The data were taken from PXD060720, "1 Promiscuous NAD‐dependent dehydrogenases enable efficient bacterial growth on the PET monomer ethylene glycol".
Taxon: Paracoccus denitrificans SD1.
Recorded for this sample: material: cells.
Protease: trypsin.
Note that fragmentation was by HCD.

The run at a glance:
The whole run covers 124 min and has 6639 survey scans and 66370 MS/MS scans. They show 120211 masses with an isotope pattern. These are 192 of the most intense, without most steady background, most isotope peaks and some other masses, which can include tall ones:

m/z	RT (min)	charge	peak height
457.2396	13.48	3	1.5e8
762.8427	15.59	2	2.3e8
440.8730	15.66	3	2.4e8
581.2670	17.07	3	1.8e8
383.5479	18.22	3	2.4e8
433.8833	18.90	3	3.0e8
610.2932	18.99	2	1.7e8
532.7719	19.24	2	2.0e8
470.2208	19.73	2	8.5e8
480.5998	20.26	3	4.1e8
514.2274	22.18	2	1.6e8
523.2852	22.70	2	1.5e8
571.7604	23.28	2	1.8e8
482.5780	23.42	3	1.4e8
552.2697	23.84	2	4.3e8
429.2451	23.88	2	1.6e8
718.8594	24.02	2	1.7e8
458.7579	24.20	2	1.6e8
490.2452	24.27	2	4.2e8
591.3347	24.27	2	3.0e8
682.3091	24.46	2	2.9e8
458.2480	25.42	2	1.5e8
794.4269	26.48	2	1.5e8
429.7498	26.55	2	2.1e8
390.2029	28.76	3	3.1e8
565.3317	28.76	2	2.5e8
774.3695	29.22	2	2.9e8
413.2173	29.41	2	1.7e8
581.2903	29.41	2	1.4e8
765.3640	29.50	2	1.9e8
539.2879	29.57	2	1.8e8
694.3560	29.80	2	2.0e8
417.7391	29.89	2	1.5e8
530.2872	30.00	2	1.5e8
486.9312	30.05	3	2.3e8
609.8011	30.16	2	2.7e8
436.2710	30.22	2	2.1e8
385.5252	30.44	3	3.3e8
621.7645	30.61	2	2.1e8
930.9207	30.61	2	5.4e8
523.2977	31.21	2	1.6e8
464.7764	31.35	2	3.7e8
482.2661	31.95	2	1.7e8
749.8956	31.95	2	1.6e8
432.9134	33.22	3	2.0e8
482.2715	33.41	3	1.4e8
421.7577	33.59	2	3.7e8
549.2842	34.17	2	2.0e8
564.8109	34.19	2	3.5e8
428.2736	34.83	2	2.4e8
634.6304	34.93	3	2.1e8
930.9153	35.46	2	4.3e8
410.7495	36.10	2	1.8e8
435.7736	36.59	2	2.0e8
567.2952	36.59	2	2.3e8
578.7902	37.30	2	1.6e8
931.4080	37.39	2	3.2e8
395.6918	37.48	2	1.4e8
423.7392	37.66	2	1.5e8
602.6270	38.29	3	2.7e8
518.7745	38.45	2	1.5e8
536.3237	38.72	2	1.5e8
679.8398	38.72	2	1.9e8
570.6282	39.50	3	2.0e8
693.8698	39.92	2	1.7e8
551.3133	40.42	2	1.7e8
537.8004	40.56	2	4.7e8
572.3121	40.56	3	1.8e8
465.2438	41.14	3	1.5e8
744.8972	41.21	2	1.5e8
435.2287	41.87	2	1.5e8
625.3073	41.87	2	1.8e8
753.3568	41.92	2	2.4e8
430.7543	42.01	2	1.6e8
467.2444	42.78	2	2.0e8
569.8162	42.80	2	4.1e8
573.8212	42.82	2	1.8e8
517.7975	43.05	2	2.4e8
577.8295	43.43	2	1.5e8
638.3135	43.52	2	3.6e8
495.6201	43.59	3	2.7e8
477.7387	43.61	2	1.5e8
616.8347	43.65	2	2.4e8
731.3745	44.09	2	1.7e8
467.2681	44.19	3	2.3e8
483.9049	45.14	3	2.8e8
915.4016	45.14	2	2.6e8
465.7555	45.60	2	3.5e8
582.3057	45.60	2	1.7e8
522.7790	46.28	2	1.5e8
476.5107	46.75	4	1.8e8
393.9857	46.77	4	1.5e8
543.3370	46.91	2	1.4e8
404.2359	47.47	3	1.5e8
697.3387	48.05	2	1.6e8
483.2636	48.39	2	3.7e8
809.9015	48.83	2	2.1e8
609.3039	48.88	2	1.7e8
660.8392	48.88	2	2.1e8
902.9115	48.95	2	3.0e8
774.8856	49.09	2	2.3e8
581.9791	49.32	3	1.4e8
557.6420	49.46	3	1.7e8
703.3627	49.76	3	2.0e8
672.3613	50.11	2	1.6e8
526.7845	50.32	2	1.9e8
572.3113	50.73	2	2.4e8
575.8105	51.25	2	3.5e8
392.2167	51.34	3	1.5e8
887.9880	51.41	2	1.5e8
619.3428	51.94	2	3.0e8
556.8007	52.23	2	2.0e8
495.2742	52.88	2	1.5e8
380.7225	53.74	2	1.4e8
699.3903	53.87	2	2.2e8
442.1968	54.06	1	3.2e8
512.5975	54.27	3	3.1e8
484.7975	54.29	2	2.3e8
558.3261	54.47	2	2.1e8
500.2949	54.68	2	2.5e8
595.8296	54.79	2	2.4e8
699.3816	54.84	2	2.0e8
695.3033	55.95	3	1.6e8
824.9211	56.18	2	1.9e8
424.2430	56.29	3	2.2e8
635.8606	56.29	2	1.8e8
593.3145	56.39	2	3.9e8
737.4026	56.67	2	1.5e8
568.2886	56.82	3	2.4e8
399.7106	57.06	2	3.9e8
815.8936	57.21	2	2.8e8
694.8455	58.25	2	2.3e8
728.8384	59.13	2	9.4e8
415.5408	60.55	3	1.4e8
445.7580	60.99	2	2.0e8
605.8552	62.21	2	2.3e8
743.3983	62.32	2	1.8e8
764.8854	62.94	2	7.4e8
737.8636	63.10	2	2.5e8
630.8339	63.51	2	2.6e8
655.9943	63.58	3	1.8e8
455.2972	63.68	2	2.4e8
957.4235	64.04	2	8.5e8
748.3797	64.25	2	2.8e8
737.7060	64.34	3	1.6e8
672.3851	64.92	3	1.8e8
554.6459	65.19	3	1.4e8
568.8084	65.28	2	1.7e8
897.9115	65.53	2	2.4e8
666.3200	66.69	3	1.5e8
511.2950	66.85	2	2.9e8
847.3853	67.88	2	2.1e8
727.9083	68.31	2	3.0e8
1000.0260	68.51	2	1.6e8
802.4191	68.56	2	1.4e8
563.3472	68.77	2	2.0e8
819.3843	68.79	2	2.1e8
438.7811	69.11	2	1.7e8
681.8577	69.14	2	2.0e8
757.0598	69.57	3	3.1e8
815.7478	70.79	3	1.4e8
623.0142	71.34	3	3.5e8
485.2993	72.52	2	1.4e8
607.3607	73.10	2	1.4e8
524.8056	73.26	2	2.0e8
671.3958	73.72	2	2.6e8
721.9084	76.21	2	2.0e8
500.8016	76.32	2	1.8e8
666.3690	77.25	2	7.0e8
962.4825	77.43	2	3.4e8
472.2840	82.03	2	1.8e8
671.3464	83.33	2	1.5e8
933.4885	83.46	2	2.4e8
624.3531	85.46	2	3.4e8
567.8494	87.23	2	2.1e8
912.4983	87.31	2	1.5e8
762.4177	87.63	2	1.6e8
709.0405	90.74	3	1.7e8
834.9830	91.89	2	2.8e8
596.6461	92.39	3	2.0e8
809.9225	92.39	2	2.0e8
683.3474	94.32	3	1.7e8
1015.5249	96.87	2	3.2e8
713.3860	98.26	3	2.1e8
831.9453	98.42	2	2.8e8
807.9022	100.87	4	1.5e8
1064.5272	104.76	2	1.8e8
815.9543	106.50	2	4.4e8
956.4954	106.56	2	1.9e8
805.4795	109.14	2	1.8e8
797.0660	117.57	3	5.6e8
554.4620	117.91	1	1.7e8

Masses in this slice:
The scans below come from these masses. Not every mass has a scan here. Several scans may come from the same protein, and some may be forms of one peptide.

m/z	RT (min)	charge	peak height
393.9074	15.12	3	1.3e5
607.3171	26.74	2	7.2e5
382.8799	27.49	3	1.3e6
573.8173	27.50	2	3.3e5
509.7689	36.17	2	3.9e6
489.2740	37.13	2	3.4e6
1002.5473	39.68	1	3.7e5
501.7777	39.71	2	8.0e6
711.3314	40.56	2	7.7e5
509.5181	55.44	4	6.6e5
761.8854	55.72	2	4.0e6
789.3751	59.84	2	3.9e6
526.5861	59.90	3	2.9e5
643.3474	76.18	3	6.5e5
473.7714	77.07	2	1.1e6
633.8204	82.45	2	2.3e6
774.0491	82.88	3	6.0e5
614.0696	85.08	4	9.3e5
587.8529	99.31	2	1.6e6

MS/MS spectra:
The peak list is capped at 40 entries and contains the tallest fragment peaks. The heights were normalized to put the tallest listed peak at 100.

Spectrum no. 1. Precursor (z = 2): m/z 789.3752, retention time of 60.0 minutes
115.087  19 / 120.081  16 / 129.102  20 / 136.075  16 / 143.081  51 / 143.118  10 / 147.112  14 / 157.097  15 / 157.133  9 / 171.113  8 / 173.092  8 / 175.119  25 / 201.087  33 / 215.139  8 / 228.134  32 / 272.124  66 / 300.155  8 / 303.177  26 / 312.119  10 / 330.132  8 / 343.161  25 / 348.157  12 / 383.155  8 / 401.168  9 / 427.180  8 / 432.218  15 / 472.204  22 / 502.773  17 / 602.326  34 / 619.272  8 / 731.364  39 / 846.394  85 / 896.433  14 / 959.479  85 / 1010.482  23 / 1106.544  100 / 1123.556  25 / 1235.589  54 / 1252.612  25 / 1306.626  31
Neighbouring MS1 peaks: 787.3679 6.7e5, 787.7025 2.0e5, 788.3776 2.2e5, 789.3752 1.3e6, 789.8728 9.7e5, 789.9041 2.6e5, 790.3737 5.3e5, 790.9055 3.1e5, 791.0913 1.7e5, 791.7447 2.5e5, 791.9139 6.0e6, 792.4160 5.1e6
Possible peptides:
  AAEAEFLDEGLEGAR: 0.99
Fragment assignments:
a2	115.087
immonium F	120.081
b2	143.081
int. GL-CO	143.118
int. GL	171.113
int. AE-CO	173.092
y1	175.119
int. AE	201.087
b3	272.124
int. EGL	300.155
y3	303.177
int. EAE-H2O	312.119
int. EAE	330.132
b4	343.161
int. AEF	348.157
int. AEAE	401.168
y4	432.218
b5	472.204
y6	602.326
b6	619.272
y7	731.364
y8	846.394
y9	959.479
y10	1106.544
y11	1235.589
y12	1306.626

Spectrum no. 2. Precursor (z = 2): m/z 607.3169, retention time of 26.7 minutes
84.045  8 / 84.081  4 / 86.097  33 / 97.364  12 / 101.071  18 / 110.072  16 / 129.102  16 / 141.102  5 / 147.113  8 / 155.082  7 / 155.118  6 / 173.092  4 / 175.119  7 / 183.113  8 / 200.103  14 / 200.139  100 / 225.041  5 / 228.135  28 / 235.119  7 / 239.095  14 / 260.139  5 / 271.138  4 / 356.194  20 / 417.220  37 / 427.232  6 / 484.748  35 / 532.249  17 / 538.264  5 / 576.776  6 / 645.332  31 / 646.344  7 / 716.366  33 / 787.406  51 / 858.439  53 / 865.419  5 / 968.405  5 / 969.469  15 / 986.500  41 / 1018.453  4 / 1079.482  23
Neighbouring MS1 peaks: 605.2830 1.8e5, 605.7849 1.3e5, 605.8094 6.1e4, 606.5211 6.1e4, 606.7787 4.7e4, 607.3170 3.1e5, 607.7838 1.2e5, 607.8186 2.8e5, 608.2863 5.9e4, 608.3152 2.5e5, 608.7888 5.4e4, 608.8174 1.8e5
Possible peptides:
  NIQAAALDGQGR: 0.99
Fragment assignments:
immonium Q-NH3	84.045
immonium L/I	86.097
immonium Q	101.071
y1	175.119
int. QA	200.103
a2	200.139
b2	228.135
int. QAA	271.138
b3	356.194
y4	417.220
b4	427.232
y10-H2O++	484.748
y5	532.249
y6	645.332
y7	716.366
y8	787.406
y9	858.439
y10-NH3	969.469
y10	986.500

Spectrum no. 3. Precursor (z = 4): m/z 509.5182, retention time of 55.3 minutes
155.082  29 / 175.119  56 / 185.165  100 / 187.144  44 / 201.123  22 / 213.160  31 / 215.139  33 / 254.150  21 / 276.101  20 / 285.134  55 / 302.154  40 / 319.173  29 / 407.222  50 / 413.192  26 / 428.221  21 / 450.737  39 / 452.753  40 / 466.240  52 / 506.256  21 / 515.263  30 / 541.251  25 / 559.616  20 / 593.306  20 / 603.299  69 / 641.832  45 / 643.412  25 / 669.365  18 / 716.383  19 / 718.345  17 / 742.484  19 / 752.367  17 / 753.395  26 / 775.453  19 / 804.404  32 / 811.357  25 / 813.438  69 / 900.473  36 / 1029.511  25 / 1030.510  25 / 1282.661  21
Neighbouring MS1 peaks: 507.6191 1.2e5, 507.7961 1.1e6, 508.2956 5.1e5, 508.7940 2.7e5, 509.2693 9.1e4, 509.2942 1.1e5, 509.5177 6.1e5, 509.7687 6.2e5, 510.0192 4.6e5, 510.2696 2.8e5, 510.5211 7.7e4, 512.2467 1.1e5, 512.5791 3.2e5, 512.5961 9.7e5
Possible peptides:
  VIFHQQPGVESPLHFGSR: 0.99
Fragment assignments:
int. PG	155.082
y1	175.119
a2	185.165
b2	213.160
int. PGV	254.150
int. FH	285.134
y5++	302.154
y3	319.173
y7++	407.222
int. FHQ	413.192
y12+++	428.221
y8++	450.737
y4	466.240
y9-H2O++	506.256
y9++	515.263
int. FHQQ	541.251
y11++	593.306
y5	603.299
y12++	641.832
y6	716.383
b6	753.395
y7	813.438
y8	900.473
y9	1029.511
y9 iso1	1030.510
y12	1282.661

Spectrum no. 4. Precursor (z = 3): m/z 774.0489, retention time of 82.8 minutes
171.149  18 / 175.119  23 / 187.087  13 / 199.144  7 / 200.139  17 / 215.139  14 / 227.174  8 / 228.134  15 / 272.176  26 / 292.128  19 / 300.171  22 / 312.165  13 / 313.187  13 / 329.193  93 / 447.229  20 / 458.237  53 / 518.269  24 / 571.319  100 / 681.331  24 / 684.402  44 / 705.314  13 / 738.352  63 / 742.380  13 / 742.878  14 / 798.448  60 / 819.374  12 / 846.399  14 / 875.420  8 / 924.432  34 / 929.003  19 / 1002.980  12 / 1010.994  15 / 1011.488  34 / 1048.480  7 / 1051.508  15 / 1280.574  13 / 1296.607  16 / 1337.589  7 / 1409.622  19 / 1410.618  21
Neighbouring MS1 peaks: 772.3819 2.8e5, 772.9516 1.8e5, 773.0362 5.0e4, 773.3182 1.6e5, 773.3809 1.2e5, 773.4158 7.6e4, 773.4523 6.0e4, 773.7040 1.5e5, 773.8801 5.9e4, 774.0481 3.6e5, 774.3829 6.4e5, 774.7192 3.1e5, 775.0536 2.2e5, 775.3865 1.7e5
Possible peptides:
  LWTVEHGPMGGDELNLLEPGR: 0.99
Fragment assignments:
y1	175.119
int. LN-CO	200.139
int. LL	227.174
int. LN	228.134
a2	272.176
b2	300.171
y3-NH3	312.165
y3	329.193
y4	458.237
y5	571.319
y6	684.402
b13++	705.314
y7	798.448
b16++	875.420
y19++	1010.994
y19++ iso1	1011.488
b9	1051.508
b12	1280.574
b13	1409.622
b13 iso1	1410.618

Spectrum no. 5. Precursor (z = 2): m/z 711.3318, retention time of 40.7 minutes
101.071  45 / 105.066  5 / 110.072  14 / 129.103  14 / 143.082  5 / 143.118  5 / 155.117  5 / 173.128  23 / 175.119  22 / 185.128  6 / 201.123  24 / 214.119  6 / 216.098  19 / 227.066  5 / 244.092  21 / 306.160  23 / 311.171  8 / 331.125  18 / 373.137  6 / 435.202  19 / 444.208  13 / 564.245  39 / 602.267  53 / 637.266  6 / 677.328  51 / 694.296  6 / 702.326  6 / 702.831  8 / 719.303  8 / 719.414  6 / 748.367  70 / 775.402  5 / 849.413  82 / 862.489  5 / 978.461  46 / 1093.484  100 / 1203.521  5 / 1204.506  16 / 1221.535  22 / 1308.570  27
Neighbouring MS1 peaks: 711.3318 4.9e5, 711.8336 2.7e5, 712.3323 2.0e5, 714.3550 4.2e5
Possible peptides:
  LSQDETALEEMR: 0.99
Fragment assignments:
immonium Q	101.071
a2	173.128
y1	175.119
int. AL	185.128
b2	201.123
int. SQ	216.098
int. QD	244.092
y2	306.160
b3-H2O	311.171
int. SQD	331.125
int. QDE	373.137
y3	435.202
b4	444.208
y4	564.245
y10-H2O++	602.267
y5	677.328
p-H2O++	702.326
p-H2O++ iso1	702.831
y6	748.367
y7	849.413
y8	978.461
y9	1093.484
y10-H2O	1203.521
y10-NH3	1204.506
y10	1221.535
y11	1308.570

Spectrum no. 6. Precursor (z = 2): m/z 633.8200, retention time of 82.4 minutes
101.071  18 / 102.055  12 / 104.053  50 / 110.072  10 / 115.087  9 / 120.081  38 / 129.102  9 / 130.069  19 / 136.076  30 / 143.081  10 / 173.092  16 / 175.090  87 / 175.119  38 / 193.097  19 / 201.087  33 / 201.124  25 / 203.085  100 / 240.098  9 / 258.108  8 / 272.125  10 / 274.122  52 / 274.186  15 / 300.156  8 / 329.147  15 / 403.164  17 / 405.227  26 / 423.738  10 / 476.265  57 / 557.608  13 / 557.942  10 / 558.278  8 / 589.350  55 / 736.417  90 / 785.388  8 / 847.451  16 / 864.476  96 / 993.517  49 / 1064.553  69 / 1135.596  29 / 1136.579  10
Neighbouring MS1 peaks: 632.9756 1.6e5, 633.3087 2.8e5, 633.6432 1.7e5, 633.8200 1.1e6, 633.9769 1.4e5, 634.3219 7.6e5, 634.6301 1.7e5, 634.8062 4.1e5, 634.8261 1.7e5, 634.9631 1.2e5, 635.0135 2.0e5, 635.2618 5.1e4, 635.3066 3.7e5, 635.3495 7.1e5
Possible peptides:
  MAAEQFLAMVR: 0.99
Fragment assignments:
immonium Q	101.071
immonium E	102.055
immonium M	104.053
int. AA-CO	115.087
immonium F	120.081
int. AA	143.081
int. AE-CO	173.092
a2	175.090
y1	175.119
int. AE	201.087
b2	203.085
int. EQ-H2O	240.098
int. EQ	258.108
int. AAE	272.125
b3	274.122
y2	274.186
int. AEQ	329.147
b4	403.164
y3	405.227
y4	476.265
y5	589.350
y6	736.417
y7-NH3	847.451
y7	864.476
y8	993.517
y9	1064.553
y10	1135.596

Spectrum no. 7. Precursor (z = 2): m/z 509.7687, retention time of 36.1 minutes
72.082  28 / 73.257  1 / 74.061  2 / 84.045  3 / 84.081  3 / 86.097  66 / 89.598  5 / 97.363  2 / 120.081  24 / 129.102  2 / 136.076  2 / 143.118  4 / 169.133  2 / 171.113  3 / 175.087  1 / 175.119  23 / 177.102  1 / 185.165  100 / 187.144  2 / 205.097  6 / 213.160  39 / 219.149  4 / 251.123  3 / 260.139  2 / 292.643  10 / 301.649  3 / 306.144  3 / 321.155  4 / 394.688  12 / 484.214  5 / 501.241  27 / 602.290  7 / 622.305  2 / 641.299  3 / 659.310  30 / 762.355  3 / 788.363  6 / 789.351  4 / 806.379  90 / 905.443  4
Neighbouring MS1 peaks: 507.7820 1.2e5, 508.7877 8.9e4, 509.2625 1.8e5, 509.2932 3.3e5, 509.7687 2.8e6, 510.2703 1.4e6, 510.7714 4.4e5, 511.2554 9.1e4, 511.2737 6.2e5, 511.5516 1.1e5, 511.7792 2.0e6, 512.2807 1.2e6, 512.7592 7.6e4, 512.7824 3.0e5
Possible peptides:
  LVFGTPNDR: 0.99
Fragment assignments:
immonium V	72.082
immonium T	74.061
immonium L/I	86.097
immonium F	120.081
y1	175.119
int. FG-CO	177.102
a2	185.165
int. FG	205.097
b2	213.160
y4++	251.123
y5-H2O++	292.643
y5++	301.649
int. FGT	306.144
y6-H2O++	321.155
y7-H2O++	394.688
y4-NH3	484.214
y4	501.241
y5	602.290
y6-H2O	641.299
y6	659.310
y7-H2O	788.363
y7-NH3	789.351
y7	806.379
y8	905.443

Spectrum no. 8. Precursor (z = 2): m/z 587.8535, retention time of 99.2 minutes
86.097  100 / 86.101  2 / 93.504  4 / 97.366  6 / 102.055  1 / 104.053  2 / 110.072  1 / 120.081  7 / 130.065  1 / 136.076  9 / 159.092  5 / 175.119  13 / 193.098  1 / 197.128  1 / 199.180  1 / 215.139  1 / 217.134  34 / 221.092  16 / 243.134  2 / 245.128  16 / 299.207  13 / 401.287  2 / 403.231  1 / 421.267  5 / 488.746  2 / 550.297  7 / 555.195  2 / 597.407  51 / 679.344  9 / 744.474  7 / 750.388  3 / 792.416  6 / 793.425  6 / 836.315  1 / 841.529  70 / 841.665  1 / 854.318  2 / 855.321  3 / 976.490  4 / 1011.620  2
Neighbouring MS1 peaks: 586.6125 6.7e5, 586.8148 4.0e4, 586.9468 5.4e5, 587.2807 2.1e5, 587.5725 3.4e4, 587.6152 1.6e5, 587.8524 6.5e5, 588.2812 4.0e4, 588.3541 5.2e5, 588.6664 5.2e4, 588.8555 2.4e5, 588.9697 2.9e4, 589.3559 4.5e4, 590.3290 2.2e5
Possible peptides:
  YGIPFPVLLR: 0.99
Fragment assignments:
immonium L/I	86.097
immonium F	120.081
immonium Y	136.076
y1	175.119
a2	193.098
int. PV	197.128
int. PF-CO	217.134
b2	221.092
int. PF	245.128
y5++	299.207
y3	401.287
y7++	421.267
y5	597.407
y6	744.474
y7	841.529

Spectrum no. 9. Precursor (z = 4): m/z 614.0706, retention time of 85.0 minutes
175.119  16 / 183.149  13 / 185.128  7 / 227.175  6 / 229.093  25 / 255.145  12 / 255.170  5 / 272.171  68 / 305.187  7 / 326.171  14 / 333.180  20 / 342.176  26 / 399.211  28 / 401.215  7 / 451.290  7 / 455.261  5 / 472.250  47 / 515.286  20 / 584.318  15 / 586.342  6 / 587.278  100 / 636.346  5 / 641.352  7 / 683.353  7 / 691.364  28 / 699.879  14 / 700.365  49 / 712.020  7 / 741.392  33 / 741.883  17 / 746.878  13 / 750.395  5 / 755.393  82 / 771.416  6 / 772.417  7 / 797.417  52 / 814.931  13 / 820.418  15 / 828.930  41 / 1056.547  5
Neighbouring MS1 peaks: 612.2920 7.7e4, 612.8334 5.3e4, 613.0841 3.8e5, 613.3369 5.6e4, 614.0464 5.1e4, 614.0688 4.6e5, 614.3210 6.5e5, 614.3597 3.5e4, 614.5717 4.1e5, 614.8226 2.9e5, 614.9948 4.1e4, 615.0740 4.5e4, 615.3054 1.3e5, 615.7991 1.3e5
Possible peptides:
  NNLLIDHLPHVDQFPLDAEPR: 0.99
Fragment assignments:
y1	175.119
int. LL	227.175
b2	229.093
y2-NH3	255.145
y2	272.171
int. PLD	326.171
b3	342.176
y7++	399.211
y3	401.215
b4	455.261
y4	472.250
b10++	584.318
y5	587.278
b12++	691.364
y6	700.365
b13-NH3++	746.878
b13++	755.393
y7	797.417
b14++	828.930
y18++	1056.547

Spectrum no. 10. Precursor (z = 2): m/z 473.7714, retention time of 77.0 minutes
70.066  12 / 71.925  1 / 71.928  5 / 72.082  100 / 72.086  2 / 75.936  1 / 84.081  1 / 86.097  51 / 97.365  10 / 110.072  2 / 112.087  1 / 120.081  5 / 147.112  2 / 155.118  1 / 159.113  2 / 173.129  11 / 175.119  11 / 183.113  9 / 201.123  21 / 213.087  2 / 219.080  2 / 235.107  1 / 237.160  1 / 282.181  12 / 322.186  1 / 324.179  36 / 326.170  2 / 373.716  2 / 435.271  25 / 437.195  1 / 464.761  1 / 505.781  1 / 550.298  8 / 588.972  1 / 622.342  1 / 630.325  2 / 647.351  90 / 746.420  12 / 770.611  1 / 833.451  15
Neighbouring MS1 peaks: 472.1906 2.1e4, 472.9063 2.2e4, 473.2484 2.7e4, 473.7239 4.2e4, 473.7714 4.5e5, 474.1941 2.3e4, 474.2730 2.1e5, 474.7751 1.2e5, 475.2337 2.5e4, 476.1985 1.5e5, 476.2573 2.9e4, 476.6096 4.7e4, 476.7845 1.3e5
Possible peptides:
  LSVPDLFR: 0.99
Fragment assignments:
immonium P	70.066
immonium V	72.082
immonium L/I	86.097
immonium R-NH3	112.087
immonium F	120.081
a2	173.129
y1	175.119
b2-H2O	183.113
b2	201.123
int. PD	213.087
b3-H2O	282.181
y2	322.186
y5++	324.179
int. PDL	326.170
y6++	373.716
y3	435.271
y4	550.298
y5-NH3	630.325
y5	647.351
y6	746.420
y7	833.451

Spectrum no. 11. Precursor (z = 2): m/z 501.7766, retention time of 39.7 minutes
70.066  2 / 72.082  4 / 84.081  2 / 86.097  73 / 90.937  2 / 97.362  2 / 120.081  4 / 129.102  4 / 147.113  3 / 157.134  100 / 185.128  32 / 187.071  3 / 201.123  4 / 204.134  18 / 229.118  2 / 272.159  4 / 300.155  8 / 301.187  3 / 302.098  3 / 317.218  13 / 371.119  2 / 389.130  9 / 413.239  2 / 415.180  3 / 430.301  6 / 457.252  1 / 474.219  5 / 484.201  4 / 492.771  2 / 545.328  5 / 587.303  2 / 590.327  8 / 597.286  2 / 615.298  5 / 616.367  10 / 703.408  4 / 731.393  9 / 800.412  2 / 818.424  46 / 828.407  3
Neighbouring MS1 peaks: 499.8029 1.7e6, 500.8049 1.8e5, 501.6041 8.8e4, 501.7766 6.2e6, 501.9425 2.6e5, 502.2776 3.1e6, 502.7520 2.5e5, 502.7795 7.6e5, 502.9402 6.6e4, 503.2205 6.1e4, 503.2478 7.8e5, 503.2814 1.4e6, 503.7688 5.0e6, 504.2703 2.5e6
Possible peptides:
  ALSDADLIGK: 0.99
Fragment assignments:
immonium K-NH3	84.081
immonium L/I	86.097
y1-H2O	129.102
y1	147.113
a2	157.134
b2	185.128
int. DA	187.071
int. LS	201.123
y2	204.134
int. DL	229.118
b3	272.159
int. ADL	300.155
int. DAD	302.098
y3	317.218
int. SDAD	389.130
int. ADLI	413.239
int. DADL	415.180
y4	430.301
y9-H2O++	457.252
p-H2O++	492.771
y5	545.328
y6	616.367
y7	731.393
y8-H2O	800.412
y8	818.424

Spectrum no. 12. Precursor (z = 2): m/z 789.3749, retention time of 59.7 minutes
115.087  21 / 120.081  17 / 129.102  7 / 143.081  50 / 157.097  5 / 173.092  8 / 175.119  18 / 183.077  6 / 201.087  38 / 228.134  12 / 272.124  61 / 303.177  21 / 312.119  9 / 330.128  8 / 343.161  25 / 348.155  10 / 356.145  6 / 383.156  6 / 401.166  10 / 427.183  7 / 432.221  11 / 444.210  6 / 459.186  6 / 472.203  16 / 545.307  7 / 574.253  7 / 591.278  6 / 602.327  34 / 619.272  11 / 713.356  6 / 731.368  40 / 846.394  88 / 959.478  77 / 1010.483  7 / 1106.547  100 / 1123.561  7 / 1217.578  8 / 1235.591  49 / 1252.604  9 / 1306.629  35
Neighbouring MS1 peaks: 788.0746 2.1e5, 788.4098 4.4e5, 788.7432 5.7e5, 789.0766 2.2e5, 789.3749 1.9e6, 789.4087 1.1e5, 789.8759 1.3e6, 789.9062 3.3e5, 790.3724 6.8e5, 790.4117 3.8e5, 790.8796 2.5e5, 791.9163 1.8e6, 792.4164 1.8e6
Same precursor as scan 1 and at about the same time. Shared peaks include scan 1's y4, y6, y7, y8, y9, y10, y11 and y12.
Possible peptides:
  AAEAEFLDEGLEGAR: 0.99
Fragment assignments:
a2	115.087
immonium F	120.081
b2	143.081
int. AE-CO	173.092
y1	175.119
int. AE-H2O	183.077
int. AE	201.087
b3	272.124
y3	303.177
int. EAE-H2O	312.119
int. EAE	330.128
b4	343.161
int. AEF	348.155
int. AEAE	401.166
y4	432.221
a5	444.210
b5	472.203
y5	545.307
a6	591.278
y6	602.327
b6	619.272
y7-H2O	713.356
y7	731.368
y8	846.394
y9	959.478
y10	1106.547
y11-H2O	1217.578
y11	1235.591
y12	1306.629

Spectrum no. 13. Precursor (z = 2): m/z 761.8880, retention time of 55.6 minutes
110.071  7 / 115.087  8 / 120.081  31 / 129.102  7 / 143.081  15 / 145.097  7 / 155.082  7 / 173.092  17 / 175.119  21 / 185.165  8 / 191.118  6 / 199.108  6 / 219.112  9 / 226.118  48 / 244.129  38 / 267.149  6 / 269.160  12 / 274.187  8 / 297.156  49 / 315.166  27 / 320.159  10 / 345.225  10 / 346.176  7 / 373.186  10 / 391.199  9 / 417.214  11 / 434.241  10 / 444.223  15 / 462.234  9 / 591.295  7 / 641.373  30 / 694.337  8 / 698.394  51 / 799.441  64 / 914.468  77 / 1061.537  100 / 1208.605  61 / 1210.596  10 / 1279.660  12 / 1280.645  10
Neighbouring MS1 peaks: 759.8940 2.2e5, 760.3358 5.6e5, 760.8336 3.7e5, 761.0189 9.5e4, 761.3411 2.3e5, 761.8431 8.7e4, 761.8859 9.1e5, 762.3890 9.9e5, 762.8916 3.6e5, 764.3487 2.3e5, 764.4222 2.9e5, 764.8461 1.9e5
Possible peptides:
  AATAFFDTGPQAAVR: 0.99
Fragment assignments:
a2	115.087
immonium F	120.081
b2	143.081
int. AT-CO	145.097
int. GP	155.082
int. AT	173.092
y1	175.119
int. AF-CO	191.118
int. AF	219.112
b3-H2O	226.118
b3	244.129
y2	274.187
b4-H2O	297.156
b4	315.166
int. TAF	320.159
y3	345.225
int. ATAF	391.199
a5	434.241
b5-H2O	444.223
b5	462.234
b6-H2O	591.295
y6	641.373
y7	698.394
y8	799.441
y9	914.468
y10	1061.537
y11	1208.605

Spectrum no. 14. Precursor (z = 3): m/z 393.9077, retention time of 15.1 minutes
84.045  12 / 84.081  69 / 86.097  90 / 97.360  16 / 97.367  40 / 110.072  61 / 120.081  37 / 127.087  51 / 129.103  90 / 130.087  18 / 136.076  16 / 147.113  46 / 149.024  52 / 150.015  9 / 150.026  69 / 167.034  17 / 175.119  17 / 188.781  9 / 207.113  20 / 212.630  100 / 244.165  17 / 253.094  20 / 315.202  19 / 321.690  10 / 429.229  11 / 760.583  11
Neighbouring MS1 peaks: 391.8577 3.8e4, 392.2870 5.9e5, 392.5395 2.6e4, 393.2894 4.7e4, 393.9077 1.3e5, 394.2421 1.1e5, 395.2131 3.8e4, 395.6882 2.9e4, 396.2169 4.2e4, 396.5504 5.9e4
Possible peptides: not identified

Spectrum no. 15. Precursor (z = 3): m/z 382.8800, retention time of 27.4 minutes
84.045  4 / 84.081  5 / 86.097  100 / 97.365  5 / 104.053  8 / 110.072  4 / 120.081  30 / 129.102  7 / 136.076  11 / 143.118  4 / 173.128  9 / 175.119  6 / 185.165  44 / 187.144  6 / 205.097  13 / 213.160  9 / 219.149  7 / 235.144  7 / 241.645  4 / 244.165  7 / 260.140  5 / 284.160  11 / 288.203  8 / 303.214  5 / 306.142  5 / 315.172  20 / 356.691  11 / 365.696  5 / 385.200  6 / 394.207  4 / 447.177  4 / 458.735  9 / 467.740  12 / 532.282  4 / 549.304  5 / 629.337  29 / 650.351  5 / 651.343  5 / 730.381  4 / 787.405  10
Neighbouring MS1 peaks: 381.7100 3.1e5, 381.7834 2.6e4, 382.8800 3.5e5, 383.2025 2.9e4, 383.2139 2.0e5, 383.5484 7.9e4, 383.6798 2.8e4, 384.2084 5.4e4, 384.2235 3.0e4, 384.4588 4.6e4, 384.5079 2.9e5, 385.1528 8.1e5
Relative to scan 7, this peptide measures about 128.10 Da heavier. The peaks in common include scan 7's b2. Moved by the same mass, divided by the ion's charge: that scan's y1 to 303.214 (y2 here), y4 to 629.337 (y5 here), y4++ to 315.172 (y5++ here), y5 to 730.381 (y6 here), y5++ to 365.696 (y6++ here).
Possible peptides:
  LVFGTPNDRK: 0.99
Fragment assignments:
immonium K-NH3	84.081
immonium L/I	86.097
immonium F	120.081
y1-H2O	129.102
a2	185.165
int. FG	205.097
b2	213.160
y2	303.214
int. FGT	306.142
y5++	315.172
y6-H2O++	356.691
y6++	365.696
y7-H2O++	385.200
y7++	394.207
y8-H2O++	458.735
y8++	467.740
y4	532.282
y5	629.337
y6	730.381
y7	787.405

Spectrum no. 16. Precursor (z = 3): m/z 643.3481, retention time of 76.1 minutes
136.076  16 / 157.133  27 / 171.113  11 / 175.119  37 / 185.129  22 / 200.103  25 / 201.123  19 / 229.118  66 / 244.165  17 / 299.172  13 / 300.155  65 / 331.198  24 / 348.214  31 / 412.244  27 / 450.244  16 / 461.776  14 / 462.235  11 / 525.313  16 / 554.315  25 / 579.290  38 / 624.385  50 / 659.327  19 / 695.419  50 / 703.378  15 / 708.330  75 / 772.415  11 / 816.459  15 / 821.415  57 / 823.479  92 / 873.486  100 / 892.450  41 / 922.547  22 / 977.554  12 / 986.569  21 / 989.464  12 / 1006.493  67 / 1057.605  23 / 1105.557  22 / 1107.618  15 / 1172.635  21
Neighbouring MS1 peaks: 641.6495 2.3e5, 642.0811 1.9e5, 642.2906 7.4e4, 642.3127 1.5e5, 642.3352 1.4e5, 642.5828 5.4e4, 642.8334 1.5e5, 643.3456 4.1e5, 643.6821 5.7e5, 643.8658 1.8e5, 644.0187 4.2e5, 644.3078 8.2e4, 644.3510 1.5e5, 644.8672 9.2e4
Possible peptides:
  SARPLVAQVNALEEQFR: 0.99
Fragment assignments:
int. AL-CO	157.133
int. VA	171.113
y1	175.119
int. AL	185.129
int. AQ	200.103
int. VAQ	299.172
b7++	348.214
b8++	412.244
y3	450.244
b9++	461.776
b5	525.313
b11++	554.315
y4	579.290
b6	624.385
b7	695.419
y5	708.330
y6	821.415
b8	823.479
y7	892.450
b9	922.547
y8-NH3	989.464
y8	1006.493
y9	1105.557
b11	1107.618

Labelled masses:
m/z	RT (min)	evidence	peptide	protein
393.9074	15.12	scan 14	no label	-
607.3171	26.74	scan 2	NIQAAALDGQGR	Glucose sorbosone dehydrogenase (A1BB94)
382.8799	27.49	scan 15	LVFGTPNDRK	secA
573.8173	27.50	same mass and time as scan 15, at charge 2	LVFGTPNDRK	secA
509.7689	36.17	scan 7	LVFGTPNDR	secA
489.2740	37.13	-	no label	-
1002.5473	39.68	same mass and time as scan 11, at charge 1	ALSDADLIGK	secA
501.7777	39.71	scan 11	ALSDADLIGK	secA
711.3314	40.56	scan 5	LSQDETALEEMR	Glucose sorbosone dehydrogenase (A1BB94)
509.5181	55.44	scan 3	VIFHQQPGVESPLHFGSR	Glucose sorbosone dehydrogenase (A1BB94)
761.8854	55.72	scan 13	AATAFFDTGPQAAVR	Transcriptional regulator, TetR family (A1AYK2)
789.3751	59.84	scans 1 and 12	AAEAEFLDEGLEGAR	Transcriptional regulator, TetR family (A1AYK2)
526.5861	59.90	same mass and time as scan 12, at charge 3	AAEAEFLDEGLEGAR	Transcriptional regulator, TetR family (A1AYK2)
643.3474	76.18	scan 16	SARPLVAQVNALEEQFR	secA
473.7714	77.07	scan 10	LSVPDLFR	NCS1 nucleoside transporter family (A1B125)
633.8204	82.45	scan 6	MAAEQFLAMVR	Transcriptional regulator, TetR family (A1AYK2)
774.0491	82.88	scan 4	LWTVEHGPMGGDELNLLEPGR	Glucose sorbosone dehydrogenase (A1BB94)
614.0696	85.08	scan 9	NNLLIDHLPHVDQFPLDAEPR	Transcriptional regulator, TetR family (A1AYK2)
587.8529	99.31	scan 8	YGIPFPVLLR	NCS1 nucleoside transporter family (A1B125)

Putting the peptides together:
- Scans 1, 6, 9, 12 and 13: 4 peptides of Transcriptional regulator, TetR family (Pden_0232, A1AYK2). These scans cover residues 45-59, 90-110, 146-160 and 182-192 of its 230 residues.
- Scans 2, 3, 4 and 5: 4 peptides of Glucose sorbosone dehydrogenase (Pden_4727, A1BB94). These scans cover residues 150-179 and 246-278 of its 403 residues.
- Scans 7, 11, 15 and 16: 4 peptides of Protein translocase subunit SecA (secA, A1B592). These scans cover residues 10-19 and 22-48 of its 901 residues.
- Scans 8 and 10: 2 peptides of NCS1 nucleoside transporter family (Pden_1111, A1B125). These scans cover residues 101-110 and 415-422 of its 494 residues.